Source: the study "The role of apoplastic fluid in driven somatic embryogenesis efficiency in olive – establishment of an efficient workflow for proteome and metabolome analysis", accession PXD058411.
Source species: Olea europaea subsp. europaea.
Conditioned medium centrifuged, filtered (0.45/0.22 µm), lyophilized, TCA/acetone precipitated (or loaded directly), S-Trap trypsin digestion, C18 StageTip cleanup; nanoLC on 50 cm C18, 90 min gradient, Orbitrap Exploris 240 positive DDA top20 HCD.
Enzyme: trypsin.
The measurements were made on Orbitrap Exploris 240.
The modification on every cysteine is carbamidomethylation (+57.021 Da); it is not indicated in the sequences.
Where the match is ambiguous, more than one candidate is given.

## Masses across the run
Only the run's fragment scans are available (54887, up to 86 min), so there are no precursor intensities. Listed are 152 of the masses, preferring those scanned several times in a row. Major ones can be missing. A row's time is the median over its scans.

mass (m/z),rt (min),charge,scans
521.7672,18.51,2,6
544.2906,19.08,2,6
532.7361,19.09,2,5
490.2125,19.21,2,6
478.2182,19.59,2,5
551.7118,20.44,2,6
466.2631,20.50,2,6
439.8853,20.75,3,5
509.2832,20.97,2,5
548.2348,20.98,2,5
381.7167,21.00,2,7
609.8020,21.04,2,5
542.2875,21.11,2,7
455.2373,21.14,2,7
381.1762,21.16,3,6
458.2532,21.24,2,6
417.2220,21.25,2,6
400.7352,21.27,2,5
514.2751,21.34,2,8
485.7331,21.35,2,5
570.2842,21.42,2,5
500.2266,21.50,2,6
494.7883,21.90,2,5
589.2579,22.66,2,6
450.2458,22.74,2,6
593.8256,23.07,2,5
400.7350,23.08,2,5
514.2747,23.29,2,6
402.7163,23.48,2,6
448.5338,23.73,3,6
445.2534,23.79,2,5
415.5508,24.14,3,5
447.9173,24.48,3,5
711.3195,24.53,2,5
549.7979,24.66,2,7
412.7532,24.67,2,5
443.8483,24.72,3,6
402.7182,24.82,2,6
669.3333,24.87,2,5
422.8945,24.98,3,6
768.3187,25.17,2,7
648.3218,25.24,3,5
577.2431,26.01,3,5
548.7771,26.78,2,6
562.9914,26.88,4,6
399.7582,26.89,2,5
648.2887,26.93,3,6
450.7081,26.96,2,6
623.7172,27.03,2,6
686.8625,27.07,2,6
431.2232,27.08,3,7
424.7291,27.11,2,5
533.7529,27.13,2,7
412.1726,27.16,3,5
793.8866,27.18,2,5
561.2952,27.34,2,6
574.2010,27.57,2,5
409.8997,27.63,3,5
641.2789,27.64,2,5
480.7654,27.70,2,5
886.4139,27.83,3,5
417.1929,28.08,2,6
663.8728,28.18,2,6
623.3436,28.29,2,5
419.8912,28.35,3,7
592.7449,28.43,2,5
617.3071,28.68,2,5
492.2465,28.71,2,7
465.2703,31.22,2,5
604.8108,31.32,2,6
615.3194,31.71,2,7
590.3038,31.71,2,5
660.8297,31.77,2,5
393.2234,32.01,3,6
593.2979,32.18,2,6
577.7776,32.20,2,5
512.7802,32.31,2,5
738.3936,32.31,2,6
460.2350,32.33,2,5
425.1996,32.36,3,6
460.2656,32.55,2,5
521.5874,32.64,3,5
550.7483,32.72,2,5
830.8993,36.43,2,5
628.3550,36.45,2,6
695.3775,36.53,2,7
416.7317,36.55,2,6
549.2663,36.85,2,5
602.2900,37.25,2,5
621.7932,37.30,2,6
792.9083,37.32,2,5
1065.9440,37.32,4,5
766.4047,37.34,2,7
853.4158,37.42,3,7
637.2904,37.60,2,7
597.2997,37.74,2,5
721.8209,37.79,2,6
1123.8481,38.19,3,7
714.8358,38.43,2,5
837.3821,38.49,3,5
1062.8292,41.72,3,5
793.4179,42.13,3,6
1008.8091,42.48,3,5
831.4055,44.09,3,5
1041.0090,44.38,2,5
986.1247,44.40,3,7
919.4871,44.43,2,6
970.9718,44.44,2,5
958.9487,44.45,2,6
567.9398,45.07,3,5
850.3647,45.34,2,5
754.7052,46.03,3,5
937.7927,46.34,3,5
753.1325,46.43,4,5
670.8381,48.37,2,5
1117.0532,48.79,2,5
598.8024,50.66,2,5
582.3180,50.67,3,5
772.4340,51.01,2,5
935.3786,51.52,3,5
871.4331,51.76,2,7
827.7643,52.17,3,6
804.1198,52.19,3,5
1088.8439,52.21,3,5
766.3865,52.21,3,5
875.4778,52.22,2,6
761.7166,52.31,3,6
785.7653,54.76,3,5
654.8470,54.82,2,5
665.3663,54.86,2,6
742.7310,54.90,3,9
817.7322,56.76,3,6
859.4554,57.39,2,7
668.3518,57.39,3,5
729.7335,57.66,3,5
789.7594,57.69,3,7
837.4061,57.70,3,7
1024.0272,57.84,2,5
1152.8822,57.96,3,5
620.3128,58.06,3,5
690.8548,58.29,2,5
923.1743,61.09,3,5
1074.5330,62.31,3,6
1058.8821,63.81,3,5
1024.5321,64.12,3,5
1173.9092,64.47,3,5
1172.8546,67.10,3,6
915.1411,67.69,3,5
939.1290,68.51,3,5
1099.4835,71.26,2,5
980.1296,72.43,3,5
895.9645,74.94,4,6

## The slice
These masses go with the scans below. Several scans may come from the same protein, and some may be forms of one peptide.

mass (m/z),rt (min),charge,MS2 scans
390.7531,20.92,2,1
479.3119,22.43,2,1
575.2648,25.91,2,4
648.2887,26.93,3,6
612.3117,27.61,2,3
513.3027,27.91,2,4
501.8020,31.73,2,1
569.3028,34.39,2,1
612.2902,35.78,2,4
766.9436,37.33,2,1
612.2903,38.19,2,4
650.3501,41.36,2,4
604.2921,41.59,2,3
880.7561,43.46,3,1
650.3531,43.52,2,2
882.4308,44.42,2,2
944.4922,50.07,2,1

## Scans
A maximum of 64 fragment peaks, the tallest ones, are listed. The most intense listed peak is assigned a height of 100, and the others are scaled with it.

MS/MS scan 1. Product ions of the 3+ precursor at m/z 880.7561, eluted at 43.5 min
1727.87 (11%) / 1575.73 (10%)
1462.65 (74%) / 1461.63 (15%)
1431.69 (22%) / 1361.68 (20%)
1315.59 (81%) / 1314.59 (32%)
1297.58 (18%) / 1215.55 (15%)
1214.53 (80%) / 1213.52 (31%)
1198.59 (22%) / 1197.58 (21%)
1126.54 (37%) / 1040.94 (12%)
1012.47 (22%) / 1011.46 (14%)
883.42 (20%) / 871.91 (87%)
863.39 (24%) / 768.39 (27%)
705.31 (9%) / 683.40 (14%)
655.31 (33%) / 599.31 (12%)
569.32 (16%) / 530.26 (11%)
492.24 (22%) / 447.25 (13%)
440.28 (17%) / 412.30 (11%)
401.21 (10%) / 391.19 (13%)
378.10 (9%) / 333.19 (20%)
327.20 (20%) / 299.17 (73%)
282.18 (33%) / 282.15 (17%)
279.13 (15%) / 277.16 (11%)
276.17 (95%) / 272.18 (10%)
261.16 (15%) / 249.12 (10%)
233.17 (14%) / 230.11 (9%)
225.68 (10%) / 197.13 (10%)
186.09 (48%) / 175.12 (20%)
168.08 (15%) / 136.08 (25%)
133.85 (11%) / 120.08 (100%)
Ranking: no peptide assigned
Part of the spectrum fits: QGLFTSDQDLYTDTR [z=2] - y1 175.12, b2 186.09, y2 276.17, b3 299.17, y3 391.19, y4 492.24, y5 655.31, y6 768.39, y7 883.42, y11 1314.59

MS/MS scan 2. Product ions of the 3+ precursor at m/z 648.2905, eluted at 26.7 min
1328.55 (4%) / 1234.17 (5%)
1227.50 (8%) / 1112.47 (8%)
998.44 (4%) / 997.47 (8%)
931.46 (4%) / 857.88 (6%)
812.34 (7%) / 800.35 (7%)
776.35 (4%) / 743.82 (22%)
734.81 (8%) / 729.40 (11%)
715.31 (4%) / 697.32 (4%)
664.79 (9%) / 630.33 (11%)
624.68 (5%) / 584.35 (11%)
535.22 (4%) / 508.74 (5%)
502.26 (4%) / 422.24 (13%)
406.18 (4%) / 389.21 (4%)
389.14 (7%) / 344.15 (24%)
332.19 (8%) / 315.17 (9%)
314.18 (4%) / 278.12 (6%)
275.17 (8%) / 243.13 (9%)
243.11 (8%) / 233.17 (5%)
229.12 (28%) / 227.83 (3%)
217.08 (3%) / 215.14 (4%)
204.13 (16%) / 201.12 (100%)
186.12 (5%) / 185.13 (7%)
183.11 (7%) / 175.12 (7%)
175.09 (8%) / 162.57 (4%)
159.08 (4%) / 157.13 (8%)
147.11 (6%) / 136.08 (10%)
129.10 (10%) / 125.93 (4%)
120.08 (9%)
Ranking:
  DLDIGTTDN[+0.9840]GKDSYDQGK (highly likely, 95%)
Protein: Berberine bridge enzyme-like 21 (OLEA9_A087760, A0A8S0TPM4)
Fragment assignments:
147.11: y1
204.13: y2
332.19: y3
697.32: y6
812.34: y7
997.47: y9
1112.47: y10
1227.50: y11
1328.55: y12
664.79: y12²⁺
715.31: y13²⁺
743.82: y14²⁺
800.35: y15²⁺
857.88: y16²⁺
229.12: b2
344.15: b3
129.10: y1-H2O
186.12: y2-H2O
314.18: y3-H2O
315.17: y3-NH3
734.81: y14-H2O²⁺
201.12: a2
159.08: internal GT
217.08: internal TD
136.08: imm. Y

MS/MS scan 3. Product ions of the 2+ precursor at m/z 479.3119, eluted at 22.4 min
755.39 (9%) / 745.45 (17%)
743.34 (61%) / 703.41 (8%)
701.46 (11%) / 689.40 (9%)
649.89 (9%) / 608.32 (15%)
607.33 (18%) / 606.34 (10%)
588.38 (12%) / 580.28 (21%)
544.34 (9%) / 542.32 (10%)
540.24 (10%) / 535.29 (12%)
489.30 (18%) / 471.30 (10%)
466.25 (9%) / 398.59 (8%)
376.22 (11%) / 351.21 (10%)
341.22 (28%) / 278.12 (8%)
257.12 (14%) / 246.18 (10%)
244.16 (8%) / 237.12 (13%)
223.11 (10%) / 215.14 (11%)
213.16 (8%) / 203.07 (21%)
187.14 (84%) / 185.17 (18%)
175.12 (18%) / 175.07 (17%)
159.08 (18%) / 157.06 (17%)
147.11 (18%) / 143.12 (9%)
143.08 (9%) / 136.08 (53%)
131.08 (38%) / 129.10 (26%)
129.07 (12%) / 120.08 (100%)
Ranking:
  IVYIKPPK (more likely than not, 80%)
Protein: Isoflavone reductase (OLEA9_A006497, A0A8S0SQ17), if the peptide is right
Fragment assignments:
147.11: y1
244.16: y2
341.22: y3
745.45: y6
213.16: b2
376.22: b3
489.30: b4
129.10: y1-H2O
471.30: b4-H2O
185.17: a2
136.08: imm. Y

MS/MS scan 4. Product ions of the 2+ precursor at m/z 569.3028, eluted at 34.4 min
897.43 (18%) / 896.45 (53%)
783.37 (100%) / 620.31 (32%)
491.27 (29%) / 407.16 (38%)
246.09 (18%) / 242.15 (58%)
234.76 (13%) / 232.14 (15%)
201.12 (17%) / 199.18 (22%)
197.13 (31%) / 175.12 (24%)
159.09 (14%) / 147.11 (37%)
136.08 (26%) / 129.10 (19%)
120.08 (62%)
Ranking:
  GALLYENMVK (almost certain, 98%)
Protein: Sialate O-acetylesterase domain-containing protein (OLEA9_A017883, A0A8S0S7B6)
Fragment assignments:
147.11: y1
491.27: y4
620.31: y5
783.37: y6
896.45: y7
242.15: b3
129.10: y1-H2O
246.09: internal NM
407.16: internal YEN
136.08: imm. Y

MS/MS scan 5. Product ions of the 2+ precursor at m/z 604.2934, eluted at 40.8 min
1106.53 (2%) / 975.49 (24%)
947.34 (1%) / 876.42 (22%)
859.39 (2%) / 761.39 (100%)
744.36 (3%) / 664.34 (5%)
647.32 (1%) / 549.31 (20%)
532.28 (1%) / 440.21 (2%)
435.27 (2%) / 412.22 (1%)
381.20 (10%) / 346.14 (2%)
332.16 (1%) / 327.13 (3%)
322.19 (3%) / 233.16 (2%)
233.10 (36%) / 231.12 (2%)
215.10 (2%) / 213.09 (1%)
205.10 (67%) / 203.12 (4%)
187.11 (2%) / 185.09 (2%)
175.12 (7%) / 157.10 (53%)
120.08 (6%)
Ranking:
  TMVDPDNLFR (almost certain, 99%)
Protein: Berberine bridge enzyme-like 21 (OLEA9_A087760, A0A8S0TPM4)
Fragment assignments:
175.12: y1
322.19: y2
435.27: y3
549.31: y4
664.34: y5
761.39: y6
381.20: y6²⁺
876.42: y7
975.49: y8
1106.53: y9
233.10: b2
332.16: b3
532.28: y4-NH3
647.32: y5-NH3
744.36: y6-NH3
859.39: y7-NH3
205.10: a2
185.09: internal DP-CO
187.11: internal VD-CO
203.12: internal MV-CO
213.09: internal DP
215.10: internal VD
231.12: internal MV
327.13: internal PDN
346.14: internal MVD
440.21: internal PDNL
120.08: imm. F

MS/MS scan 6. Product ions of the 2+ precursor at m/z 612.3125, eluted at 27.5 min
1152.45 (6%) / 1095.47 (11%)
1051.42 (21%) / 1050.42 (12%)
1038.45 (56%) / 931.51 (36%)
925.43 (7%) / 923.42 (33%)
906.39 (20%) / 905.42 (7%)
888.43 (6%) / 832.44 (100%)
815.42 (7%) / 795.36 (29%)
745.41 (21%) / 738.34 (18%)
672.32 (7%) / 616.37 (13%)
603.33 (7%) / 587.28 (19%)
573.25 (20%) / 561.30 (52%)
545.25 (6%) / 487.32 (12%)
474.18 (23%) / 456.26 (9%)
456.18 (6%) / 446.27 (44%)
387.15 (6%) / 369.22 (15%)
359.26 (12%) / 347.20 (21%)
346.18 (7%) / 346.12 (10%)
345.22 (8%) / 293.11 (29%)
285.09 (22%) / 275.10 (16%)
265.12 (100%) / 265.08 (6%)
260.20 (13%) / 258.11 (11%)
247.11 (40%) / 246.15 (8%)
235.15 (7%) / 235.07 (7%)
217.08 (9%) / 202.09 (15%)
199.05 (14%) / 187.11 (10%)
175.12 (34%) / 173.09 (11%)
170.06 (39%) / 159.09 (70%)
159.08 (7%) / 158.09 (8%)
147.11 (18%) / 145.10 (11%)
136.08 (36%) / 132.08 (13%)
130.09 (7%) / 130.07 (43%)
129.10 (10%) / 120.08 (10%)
Ranking:
  EYVSEEQVLK (more likely than not, 70%)
  EYVSEEQLVK (less likely, 25%)
Protein: Isoflavone reductase (OLEA9_A006497, A0A8S0SQ17), if the peptide is right
Fragment assignments for the leading candidate:
147.11: y1
260.20: y2
359.26: y3
487.32: y4
616.37: y5
745.41: y6
832.44: y7
931.51: y8
293.11: b2
129.10: y1-H2O
130.09: y1-NH3
275.10: b2-H2O
265.12: a2
346.12: internal SEE
387.15: internal EEQ
474.18: internal SEEQ
136.08: imm. Y

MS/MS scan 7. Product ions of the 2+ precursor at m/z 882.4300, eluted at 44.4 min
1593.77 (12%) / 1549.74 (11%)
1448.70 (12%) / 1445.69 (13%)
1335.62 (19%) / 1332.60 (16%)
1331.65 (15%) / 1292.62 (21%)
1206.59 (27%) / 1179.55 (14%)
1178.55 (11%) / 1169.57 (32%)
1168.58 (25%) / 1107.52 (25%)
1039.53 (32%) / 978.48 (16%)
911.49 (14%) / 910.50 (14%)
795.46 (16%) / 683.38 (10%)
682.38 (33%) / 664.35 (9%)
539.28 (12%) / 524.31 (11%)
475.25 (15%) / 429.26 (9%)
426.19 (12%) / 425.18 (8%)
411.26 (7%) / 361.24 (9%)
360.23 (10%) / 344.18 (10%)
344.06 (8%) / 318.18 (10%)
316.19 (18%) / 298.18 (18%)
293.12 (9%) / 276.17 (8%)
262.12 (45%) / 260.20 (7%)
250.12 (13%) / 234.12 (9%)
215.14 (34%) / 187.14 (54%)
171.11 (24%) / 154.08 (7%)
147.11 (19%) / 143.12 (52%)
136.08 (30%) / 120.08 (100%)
Ranking:
  AVFNYEEDIGTYTIK with an M+1 precursor (almost certain, 99%)
Protein: Isoflavone reductase (OLEA9_A006497, A0A8S0SQ17)
Fragment assignments:
147.11: y1
260.20: y2
361.24: y3
524.31: y4
682.38: y6
795.46: y7
1039.53: y9
1168.58: y10
1331.65: y11
1445.69: y12
171.11: b2
318.18: b3
143.12: a2
187.14: internal TI-CO
215.14: internal TI
234.12: internal FN-CO
262.12: internal FN
293.12: internal YE
120.08: imm. F
136.08: imm. Y

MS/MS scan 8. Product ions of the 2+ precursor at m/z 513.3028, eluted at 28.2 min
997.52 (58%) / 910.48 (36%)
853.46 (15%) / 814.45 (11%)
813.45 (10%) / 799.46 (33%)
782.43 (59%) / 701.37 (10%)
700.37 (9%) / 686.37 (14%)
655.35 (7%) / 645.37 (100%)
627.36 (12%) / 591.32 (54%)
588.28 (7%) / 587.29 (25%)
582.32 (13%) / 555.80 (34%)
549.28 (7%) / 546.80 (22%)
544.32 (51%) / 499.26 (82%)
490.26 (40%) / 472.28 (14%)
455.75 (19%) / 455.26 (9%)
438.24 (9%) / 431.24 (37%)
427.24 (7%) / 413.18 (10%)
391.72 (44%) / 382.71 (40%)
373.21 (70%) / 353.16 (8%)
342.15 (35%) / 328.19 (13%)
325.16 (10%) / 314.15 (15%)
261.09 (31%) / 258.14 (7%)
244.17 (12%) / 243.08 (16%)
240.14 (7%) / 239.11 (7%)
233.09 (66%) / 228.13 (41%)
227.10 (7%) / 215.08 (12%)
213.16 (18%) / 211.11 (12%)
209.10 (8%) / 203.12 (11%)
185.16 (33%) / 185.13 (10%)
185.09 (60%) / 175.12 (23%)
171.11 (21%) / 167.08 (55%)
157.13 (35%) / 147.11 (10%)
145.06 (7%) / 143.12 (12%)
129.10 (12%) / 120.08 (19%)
Ranking:
  VIILGDGNPK (about even, 45%)
Protein: Isoflavone reductase (OLEA9_A006497, A0A8S0SQ17), if the peptide is right
Fragment assignments:
147.11: y1
244.17: y2
700.37: y7
813.45: y8
213.16: b2
129.10: y1-H2O
455.26: y9-NH3²⁺
185.16: a2

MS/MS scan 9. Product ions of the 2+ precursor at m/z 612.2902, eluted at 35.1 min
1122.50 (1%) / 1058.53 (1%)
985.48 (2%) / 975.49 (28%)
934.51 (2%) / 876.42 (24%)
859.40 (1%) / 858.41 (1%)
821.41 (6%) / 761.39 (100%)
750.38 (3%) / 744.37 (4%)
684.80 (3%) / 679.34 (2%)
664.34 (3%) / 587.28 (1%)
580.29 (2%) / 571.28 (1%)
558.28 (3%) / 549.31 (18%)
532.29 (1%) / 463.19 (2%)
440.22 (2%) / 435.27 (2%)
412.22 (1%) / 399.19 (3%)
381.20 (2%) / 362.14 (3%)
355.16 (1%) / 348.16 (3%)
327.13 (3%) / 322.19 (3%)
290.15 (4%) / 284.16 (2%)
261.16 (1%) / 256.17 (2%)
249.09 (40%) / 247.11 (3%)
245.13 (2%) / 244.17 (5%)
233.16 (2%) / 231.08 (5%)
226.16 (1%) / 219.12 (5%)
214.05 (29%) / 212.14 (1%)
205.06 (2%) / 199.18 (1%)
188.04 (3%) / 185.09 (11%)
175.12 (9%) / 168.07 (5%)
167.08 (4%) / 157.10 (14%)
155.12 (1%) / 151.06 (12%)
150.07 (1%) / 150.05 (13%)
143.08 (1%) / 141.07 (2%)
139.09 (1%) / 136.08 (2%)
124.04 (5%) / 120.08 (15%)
Relative to scan 5, the neutral mass is about 15.99 Da heavier. The peaks in common include that scan's y2, y3, y4, y5, y6, y6²⁺, y7 and y8. Moved by the same mass: that scan's b2 to 249.09, b3 to 348.16.
Ranking:
  TM[+15.9949]VDPDNLFR (almost certain, 99%)
Protein: Berberine bridge enzyme-like 21 (OLEA9_A087760, A0A8S0TPM4)
Fragment assignments:
175.12: y1
322.19: y2
435.27: y3
549.31: y4
664.34: y5
761.39: y6
381.20: y6²⁺
876.42: y7
975.49: y8
249.09: b2
348.16: b3
463.19: b4
532.29: y4-NH3
744.37: y6-NH3
858.41: y7-H2O
859.40: y7-NH3
1058.53: y9-CH4SO
185.09: b2-CH4SO
231.08: b2-H2O
284.16: b3-CH4SO
399.19: b4-CH4SO
580.29: p-CH4SO²⁺
219.12: internal M[+15.9949]V-CO
233.16: internal LF-CO
247.11: internal M[+15.9949]V
261.16: internal LF
327.13: internal PDN
362.14: internal M[+15.9949]VD
440.22: internal PDNL
587.28: internal PDNLF
120.08: imm. F

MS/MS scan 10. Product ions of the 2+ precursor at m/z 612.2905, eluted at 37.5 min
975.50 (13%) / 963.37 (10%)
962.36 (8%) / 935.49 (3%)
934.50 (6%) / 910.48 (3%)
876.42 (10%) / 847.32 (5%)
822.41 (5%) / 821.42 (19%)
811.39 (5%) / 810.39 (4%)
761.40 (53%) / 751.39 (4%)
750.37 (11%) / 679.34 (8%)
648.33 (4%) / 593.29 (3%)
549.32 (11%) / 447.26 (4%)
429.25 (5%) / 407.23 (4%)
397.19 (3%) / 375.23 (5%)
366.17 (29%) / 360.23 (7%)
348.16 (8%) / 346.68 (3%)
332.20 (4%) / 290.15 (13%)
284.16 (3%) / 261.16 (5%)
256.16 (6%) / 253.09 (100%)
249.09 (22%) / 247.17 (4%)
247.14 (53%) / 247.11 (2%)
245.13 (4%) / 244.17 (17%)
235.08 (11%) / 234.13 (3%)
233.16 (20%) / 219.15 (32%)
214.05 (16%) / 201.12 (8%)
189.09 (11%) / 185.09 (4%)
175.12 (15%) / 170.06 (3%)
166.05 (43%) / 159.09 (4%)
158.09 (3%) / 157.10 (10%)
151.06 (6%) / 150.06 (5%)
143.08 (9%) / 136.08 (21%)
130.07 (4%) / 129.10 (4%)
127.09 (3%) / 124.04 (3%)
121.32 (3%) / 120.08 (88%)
Same precursor as scan 9, but 2 min later. Recurring here: scan 9's b2, b3, y1, y4, y6, y7 and y8.
Ranking:
  TM[+15.9949]VDPDNLFR (almost certain, 99%)
Protein: Berberine bridge enzyme-like 21 (OLEA9_A087760, A0A8S0TPM4)
Fragment assignments:
175.12: y1
549.32: y4
761.40: y6
876.42: y7
975.50: y8
249.09: b2
348.16: b3
158.09: y1-NH3
185.09: b2-CH4SO
284.16: b3-CH4SO
120.08: imm. F

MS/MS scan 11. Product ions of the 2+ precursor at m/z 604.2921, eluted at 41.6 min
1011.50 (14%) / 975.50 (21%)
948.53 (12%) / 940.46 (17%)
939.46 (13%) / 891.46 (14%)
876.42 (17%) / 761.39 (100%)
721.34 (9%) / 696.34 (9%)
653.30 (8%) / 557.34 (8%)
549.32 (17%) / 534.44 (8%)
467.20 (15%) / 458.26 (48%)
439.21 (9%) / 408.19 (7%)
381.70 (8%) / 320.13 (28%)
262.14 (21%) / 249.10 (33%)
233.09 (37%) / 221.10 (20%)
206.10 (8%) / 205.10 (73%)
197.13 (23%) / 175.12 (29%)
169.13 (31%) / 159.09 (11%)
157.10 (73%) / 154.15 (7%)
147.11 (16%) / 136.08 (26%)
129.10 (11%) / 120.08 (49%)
The same precursor as scan 5. Recurring here: scan 5's b2, y1, y4, y6, y7 and y8.
Ranking:
  TMVDPDNLFR (almost certain, 99%)
Protein: Berberine bridge enzyme-like 21 (OLEA9_A087760, A0A8S0TPM4)
Fragment assignments:
175.12: y1
549.32: y4
761.39: y6
876.42: y7
975.50: y8
233.09: b2
205.10: a2
120.08: imm. F

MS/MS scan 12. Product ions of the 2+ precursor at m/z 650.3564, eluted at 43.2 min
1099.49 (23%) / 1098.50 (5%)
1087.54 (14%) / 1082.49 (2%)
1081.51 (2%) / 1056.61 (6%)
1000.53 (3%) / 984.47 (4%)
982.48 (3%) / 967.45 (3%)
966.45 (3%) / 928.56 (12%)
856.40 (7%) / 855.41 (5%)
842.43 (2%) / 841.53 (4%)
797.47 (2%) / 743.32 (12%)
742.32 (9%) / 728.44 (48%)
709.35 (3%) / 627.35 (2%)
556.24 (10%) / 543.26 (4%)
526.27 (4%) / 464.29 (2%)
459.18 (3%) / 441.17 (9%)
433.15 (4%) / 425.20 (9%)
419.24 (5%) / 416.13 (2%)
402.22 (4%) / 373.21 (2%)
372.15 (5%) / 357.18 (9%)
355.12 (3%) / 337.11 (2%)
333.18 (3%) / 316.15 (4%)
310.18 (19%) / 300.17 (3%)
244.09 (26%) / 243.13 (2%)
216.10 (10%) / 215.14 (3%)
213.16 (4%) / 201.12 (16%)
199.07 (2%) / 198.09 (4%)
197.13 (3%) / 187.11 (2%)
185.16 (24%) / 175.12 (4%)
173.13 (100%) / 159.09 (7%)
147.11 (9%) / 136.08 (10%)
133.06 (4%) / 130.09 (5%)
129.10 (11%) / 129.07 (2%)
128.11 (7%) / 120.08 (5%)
Ranking:
  NEQSIPVLPFR (almost certain, 99%)
Protein: Berberine bridge enzyme-like 21 (OLEA9_A087760, A0A8S0TPM4)
Fragment assignments:
175.12: y1
419.24: y3
728.44: y6
841.53: y7
928.56: y8
1056.61: y9
244.09: b2
372.15: b3
459.18: b4
402.22: y3-NH3
355.12: b3-NH3
441.17: b4-H2O
216.10: a2
120.08: imm. F
Looks chimeric with: TVDQLWMDYK [z=2] - y1 147.11, b2 201.12, y2 310.18, b3 316.15, y3 425.20, y4 556.24, y5 742.32, y6 855.41

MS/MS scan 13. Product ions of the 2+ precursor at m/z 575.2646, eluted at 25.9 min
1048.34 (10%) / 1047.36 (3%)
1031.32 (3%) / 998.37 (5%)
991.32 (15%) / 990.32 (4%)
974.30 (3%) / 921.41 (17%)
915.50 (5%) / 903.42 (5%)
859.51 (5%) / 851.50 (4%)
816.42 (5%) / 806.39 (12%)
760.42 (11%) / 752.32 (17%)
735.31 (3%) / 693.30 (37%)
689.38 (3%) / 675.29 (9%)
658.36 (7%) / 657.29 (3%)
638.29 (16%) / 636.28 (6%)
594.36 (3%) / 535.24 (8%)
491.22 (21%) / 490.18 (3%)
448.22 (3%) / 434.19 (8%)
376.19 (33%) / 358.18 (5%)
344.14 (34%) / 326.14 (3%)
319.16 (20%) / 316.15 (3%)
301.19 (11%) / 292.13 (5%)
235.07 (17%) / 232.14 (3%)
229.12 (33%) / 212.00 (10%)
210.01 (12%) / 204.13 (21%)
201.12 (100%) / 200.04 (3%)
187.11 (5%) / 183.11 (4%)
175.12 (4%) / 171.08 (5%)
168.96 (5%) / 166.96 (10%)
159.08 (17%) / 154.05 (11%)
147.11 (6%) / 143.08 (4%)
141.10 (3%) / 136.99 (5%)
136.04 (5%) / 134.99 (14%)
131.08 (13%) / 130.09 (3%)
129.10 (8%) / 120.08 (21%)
Against scan 2, the neutral mass is about 793.34 Da lighter. Shared peaks include that scan's b2, b3, y1 and y2.
Ranking:
  DLDIGTTDN[+0.9840]GK (almost certain, 99%)
Protein: Berberine bridge enzyme-like 21 (OLEA9_A087760, A0A8S0TPM4)
Fragment assignments:
147.11: y1
204.13: y2
319.16: y3
434.19: y4
535.24: y5
636.28: y6
693.30: y7
806.39: y8
921.41: y9
229.12: b2
344.14: b3
129.10: y1-H2O
130.09: y1-NH3
187.11: y2-NH3
675.29: y7-H2O
326.14: b3-H2O
201.12: a2
316.15: a3
131.08: internal GT-CO
159.08: internal GT

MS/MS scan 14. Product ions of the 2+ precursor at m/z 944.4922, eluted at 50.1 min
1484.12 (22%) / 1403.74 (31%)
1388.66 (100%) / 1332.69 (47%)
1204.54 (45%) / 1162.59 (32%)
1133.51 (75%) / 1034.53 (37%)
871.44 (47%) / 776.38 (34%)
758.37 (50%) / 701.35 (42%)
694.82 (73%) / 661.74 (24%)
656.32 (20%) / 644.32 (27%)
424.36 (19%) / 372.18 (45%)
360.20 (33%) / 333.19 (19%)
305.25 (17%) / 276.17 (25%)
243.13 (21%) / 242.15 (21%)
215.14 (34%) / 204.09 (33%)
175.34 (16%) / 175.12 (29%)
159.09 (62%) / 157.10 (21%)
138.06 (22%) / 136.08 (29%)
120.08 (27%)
Ranking:
  ELELAGIQYLGGPVDGEK (almost certain, 99%)
Protein: phosphoglycolate phosphatase (OLEA9_A045344, A0A8S0UWN1)
Fragment assignments:
333.19: y3
701.35: y7
758.37: y8
871.44: y9
1034.53: y10
1162.59: y11
1332.69: y13
1403.74: y14
243.13: b2
372.18: b3
215.14: a2
136.08: imm. Y

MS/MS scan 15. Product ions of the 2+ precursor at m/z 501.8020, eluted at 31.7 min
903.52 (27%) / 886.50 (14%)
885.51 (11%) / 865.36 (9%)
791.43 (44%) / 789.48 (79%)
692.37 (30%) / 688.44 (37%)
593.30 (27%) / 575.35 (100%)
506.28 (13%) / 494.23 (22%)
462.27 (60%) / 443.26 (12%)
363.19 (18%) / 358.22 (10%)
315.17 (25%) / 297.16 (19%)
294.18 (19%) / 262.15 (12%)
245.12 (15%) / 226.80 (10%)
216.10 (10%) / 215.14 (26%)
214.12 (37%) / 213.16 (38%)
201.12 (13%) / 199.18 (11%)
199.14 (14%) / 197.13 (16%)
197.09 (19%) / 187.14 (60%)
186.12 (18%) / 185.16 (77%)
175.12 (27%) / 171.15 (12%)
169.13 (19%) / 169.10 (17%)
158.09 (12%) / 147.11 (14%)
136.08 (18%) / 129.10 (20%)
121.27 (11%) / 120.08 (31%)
Ranking:
  VNTLLSISR (almost certain, 99%)
Protein: non-specific serine/threonine protein kinase (OLEA9_A109052, A0A8S0V0A0)
Fragment assignments:
175.12: y1
262.15: y2
462.27: y4
575.35: y5
688.44: y6
789.48: y7
903.52: y8
214.12: b2
315.17: b3
158.09: y1-NH3
245.12: y2-NH3
885.51: y8-H2O
886.50: y8-NH3
443.26: y8-H2O²⁺
197.09: b2-NH3
297.16: b3-H2O
186.12: a2
187.14: internal TL-CO
197.13: internal TL-H2O
201.12: internal LS
215.14: internal TL
216.10: internal NT

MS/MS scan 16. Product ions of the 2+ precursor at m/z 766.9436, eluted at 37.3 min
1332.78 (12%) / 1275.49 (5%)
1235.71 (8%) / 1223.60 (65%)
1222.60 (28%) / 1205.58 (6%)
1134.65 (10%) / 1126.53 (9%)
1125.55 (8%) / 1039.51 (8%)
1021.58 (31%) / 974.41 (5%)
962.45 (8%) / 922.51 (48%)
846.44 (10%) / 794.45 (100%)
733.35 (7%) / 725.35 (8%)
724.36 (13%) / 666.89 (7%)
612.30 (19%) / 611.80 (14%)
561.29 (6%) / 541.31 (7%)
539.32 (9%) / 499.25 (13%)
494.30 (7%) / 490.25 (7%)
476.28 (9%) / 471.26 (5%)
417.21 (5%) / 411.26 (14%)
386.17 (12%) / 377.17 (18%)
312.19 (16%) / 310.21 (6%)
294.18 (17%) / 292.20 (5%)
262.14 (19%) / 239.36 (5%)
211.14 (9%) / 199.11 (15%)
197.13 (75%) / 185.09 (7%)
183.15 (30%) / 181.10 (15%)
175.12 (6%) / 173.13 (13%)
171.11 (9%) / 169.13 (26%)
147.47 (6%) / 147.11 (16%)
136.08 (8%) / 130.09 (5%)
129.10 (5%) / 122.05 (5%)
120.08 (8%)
Ranking:
  SLPTLVQPGVTAPPR (almost certain, 99%)
Protein: Isoflavone reductase (OLEA9_A006497, A0A8S0SQ17)
Fragment assignments:
175.12: y1
541.31: y5
794.45: y8
922.51: y9
1021.58: y10
1134.65: y11
1235.71: y12
1332.78: y13
666.89: y13²⁺
494.30: b5-H2O
173.13: a2
294.18: internal LPT-H2O
312.19: internal LPT
411.26: internal PTLV
539.32: internal PTLVQ

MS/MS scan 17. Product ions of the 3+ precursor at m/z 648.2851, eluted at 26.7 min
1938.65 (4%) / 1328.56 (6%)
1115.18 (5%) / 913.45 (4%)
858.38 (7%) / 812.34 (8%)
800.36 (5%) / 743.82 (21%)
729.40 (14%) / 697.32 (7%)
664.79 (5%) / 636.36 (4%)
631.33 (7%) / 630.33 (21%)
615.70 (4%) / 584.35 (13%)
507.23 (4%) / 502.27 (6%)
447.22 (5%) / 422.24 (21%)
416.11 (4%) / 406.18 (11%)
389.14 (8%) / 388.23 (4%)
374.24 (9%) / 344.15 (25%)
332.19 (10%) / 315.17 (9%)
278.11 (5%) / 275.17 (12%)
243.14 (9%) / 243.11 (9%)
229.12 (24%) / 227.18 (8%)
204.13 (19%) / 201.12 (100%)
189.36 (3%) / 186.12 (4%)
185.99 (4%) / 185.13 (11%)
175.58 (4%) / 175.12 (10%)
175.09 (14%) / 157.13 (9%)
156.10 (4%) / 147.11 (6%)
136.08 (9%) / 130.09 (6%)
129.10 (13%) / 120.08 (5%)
Same precursor as scan 2 and at about the same time. Shared peaks include that scan's y2, y3, y6, y7, y12, y12²⁺, y14²⁺ and y15²⁺.
Ranking:
  DLDIGTTDN[+0.9840]GKDSYDQGK (highly likely, 95%)
Protein: Berberine bridge enzyme-like 21 (OLEA9_A087760, A0A8S0TPM4)
Fragment assignments:
147.11: y1
204.13: y2
332.19: y3
447.22: y4
697.32: y6
812.34: y7
1328.56: y12
664.79: y12²⁺
743.82: y14²⁺
800.36: y15²⁺
229.12: b2
344.15: b3
129.10: y1-H2O
130.09: y1-NH3
186.12: y2-H2O
315.17: y3-NH3
201.12: a2
136.08: imm. Y

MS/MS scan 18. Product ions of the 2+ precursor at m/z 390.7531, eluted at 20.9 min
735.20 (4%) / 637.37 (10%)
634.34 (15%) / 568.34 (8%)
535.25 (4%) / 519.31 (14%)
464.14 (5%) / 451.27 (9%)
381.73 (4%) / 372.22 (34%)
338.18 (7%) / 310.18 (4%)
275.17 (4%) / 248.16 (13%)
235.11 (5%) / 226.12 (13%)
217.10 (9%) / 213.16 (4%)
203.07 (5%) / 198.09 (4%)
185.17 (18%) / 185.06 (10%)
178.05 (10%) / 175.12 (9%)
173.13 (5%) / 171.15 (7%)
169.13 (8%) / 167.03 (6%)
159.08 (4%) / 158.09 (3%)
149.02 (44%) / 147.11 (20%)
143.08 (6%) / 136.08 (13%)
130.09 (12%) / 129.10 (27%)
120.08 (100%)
Ranking:
  VLPVPQK (about even, 40%)
Protein: Beta-casein (CSN2, P02666, Bos taurus), a common contaminant, if the peptide is right
Fragment assignments:
147.11: y1
275.17: y2
372.22: y3
568.34: y5
213.16: b2
129.10: y1-H2O
130.09: y1-NH3
185.17: a2

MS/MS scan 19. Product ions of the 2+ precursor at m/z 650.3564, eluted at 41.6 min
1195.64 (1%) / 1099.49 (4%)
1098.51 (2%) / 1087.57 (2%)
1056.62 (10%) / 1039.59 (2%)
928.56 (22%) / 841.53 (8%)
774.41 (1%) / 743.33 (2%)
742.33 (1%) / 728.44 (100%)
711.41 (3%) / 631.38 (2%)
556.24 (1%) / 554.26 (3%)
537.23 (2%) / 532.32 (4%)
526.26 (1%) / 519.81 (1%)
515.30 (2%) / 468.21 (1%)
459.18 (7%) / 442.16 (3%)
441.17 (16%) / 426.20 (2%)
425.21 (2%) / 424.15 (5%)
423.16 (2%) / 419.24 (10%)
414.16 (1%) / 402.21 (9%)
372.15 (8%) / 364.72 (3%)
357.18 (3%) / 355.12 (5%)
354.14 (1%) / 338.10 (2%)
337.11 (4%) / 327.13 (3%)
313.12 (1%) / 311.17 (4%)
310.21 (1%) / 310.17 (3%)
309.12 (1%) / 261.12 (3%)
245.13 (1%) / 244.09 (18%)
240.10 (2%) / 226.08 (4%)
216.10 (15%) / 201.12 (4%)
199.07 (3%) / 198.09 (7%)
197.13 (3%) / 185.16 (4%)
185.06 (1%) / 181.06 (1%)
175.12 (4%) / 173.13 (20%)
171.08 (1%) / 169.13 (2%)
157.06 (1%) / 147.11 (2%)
The same precursor as scan 12, but 2 min earlier. The peaks in common include that scan's b3, b4, y1, y3, y6, y7, y8 and y9.
Ranking:
  NEQSIPVLPFR (almost certain, 99%)
Protein: Berberine bridge enzyme-like 21 (OLEA9_A087760, A0A8S0TPM4)
Fragment assignments:
175.12: y1
419.24: y3
532.32: y4
728.44: y6
364.72: y6²⁺
841.53: y7
928.56: y8
1056.62: y9
244.09: b2
372.15: b3
459.18: b4
402.21: y3-NH3
515.30: y4-NH3
711.41: y6-NH3
1039.59: y9-NH3
519.81: y9-H2O²⁺
226.08: b2-H2O
354.14: b3-H2O
355.12: b3-NH3
441.17: b4-H2O
442.16: b4-NH3
554.26: b5-H2O
216.10: a2
169.13: internal PV-CO
173.13: internal SI-CO
197.13: internal PV
201.12: internal SI
245.13: internal PF
310.21: internal IPV

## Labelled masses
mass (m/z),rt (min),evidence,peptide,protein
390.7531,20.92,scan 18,VLPVPQK (only a guess),"CSN2 of Bos taurus, a contaminant, if the peptide is right"
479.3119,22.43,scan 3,IVYIKPPK (uncertain),"Isoflavone reductase (A0A8S0SQ17), if the peptide is right"
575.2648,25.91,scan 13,DLDIGTTDN[+0.9840]GK,Berberine bridge enzyme-like 21 (A0A8S0TPM4)
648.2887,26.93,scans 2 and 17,DLDIGTTDN[+0.9840]GKDSYDQGK,Berberine bridge enzyme-like 21 (A0A8S0TPM4)
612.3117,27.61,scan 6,EYVSEEQVLK (uncertain),"Isoflavone reductase (A0A8S0SQ17), if the peptide is right"
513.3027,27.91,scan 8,VIILGDGNPK (only a guess),"Isoflavone reductase (A0A8S0SQ17), if the peptide is right"
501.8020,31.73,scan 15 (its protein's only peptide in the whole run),VNTLLSISR,non-specific serine/threonine protein kinase (A0A8S0V0A0) (rests on one peptide)
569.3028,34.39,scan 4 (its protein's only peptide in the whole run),GALLYENMVK,Sialate O-acetylesterase domain-containing protein (A0A8S0S7B6) (rests on one peptide)
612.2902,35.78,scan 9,TM[+15.9949]VDPDNLFR,Berberine bridge enzyme-like 21 (A0A8S0TPM4)
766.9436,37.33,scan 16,SLPTLVQPGVTAPPR,Isoflavone reductase (A0A8S0SQ17)
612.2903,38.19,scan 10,TM[+15.9949]VDPDNLFR,Berberine bridge enzyme-like 21 (A0A8S0TPM4)
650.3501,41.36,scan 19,NEQSIPVLPFR,Berberine bridge enzyme-like 21 (A0A8S0TPM4)
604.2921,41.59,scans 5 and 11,TMVDPDNLFR,Berberine bridge enzyme-like 21 (A0A8S0TPM4)
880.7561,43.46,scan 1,unknown,-
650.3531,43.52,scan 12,NEQSIPVLPFR,Berberine bridge enzyme-like 21 (A0A8S0TPM4)
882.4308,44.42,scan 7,AVFNYEEDIGTYTIK with an M+1 precursor,Isoflavone reductase (A0A8S0SQ17)
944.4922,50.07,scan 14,ELELAGIQYLGGPVDGEK,phosphoglycolate phosphatase (A0A8S0UWN1)

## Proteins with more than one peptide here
- Scans 2, 5, 9, 10, 11, 12, 13, 17 and 19: 4 peptides of Berberine bridge enzyme-like 21 (OLEA9_A087760, A0A8S0TPM4). These scans cover residues 469-486 and 505-525 of its 531 residues.
- Scans 7 and 16: 2 peptides of Isoflavone reductase (OLEA9_A006497, A0A8S0SQ17). These scans cover residues 159-173 and 186-200 of its 308 residues. Scans 3, 6 and 8 may belong here too.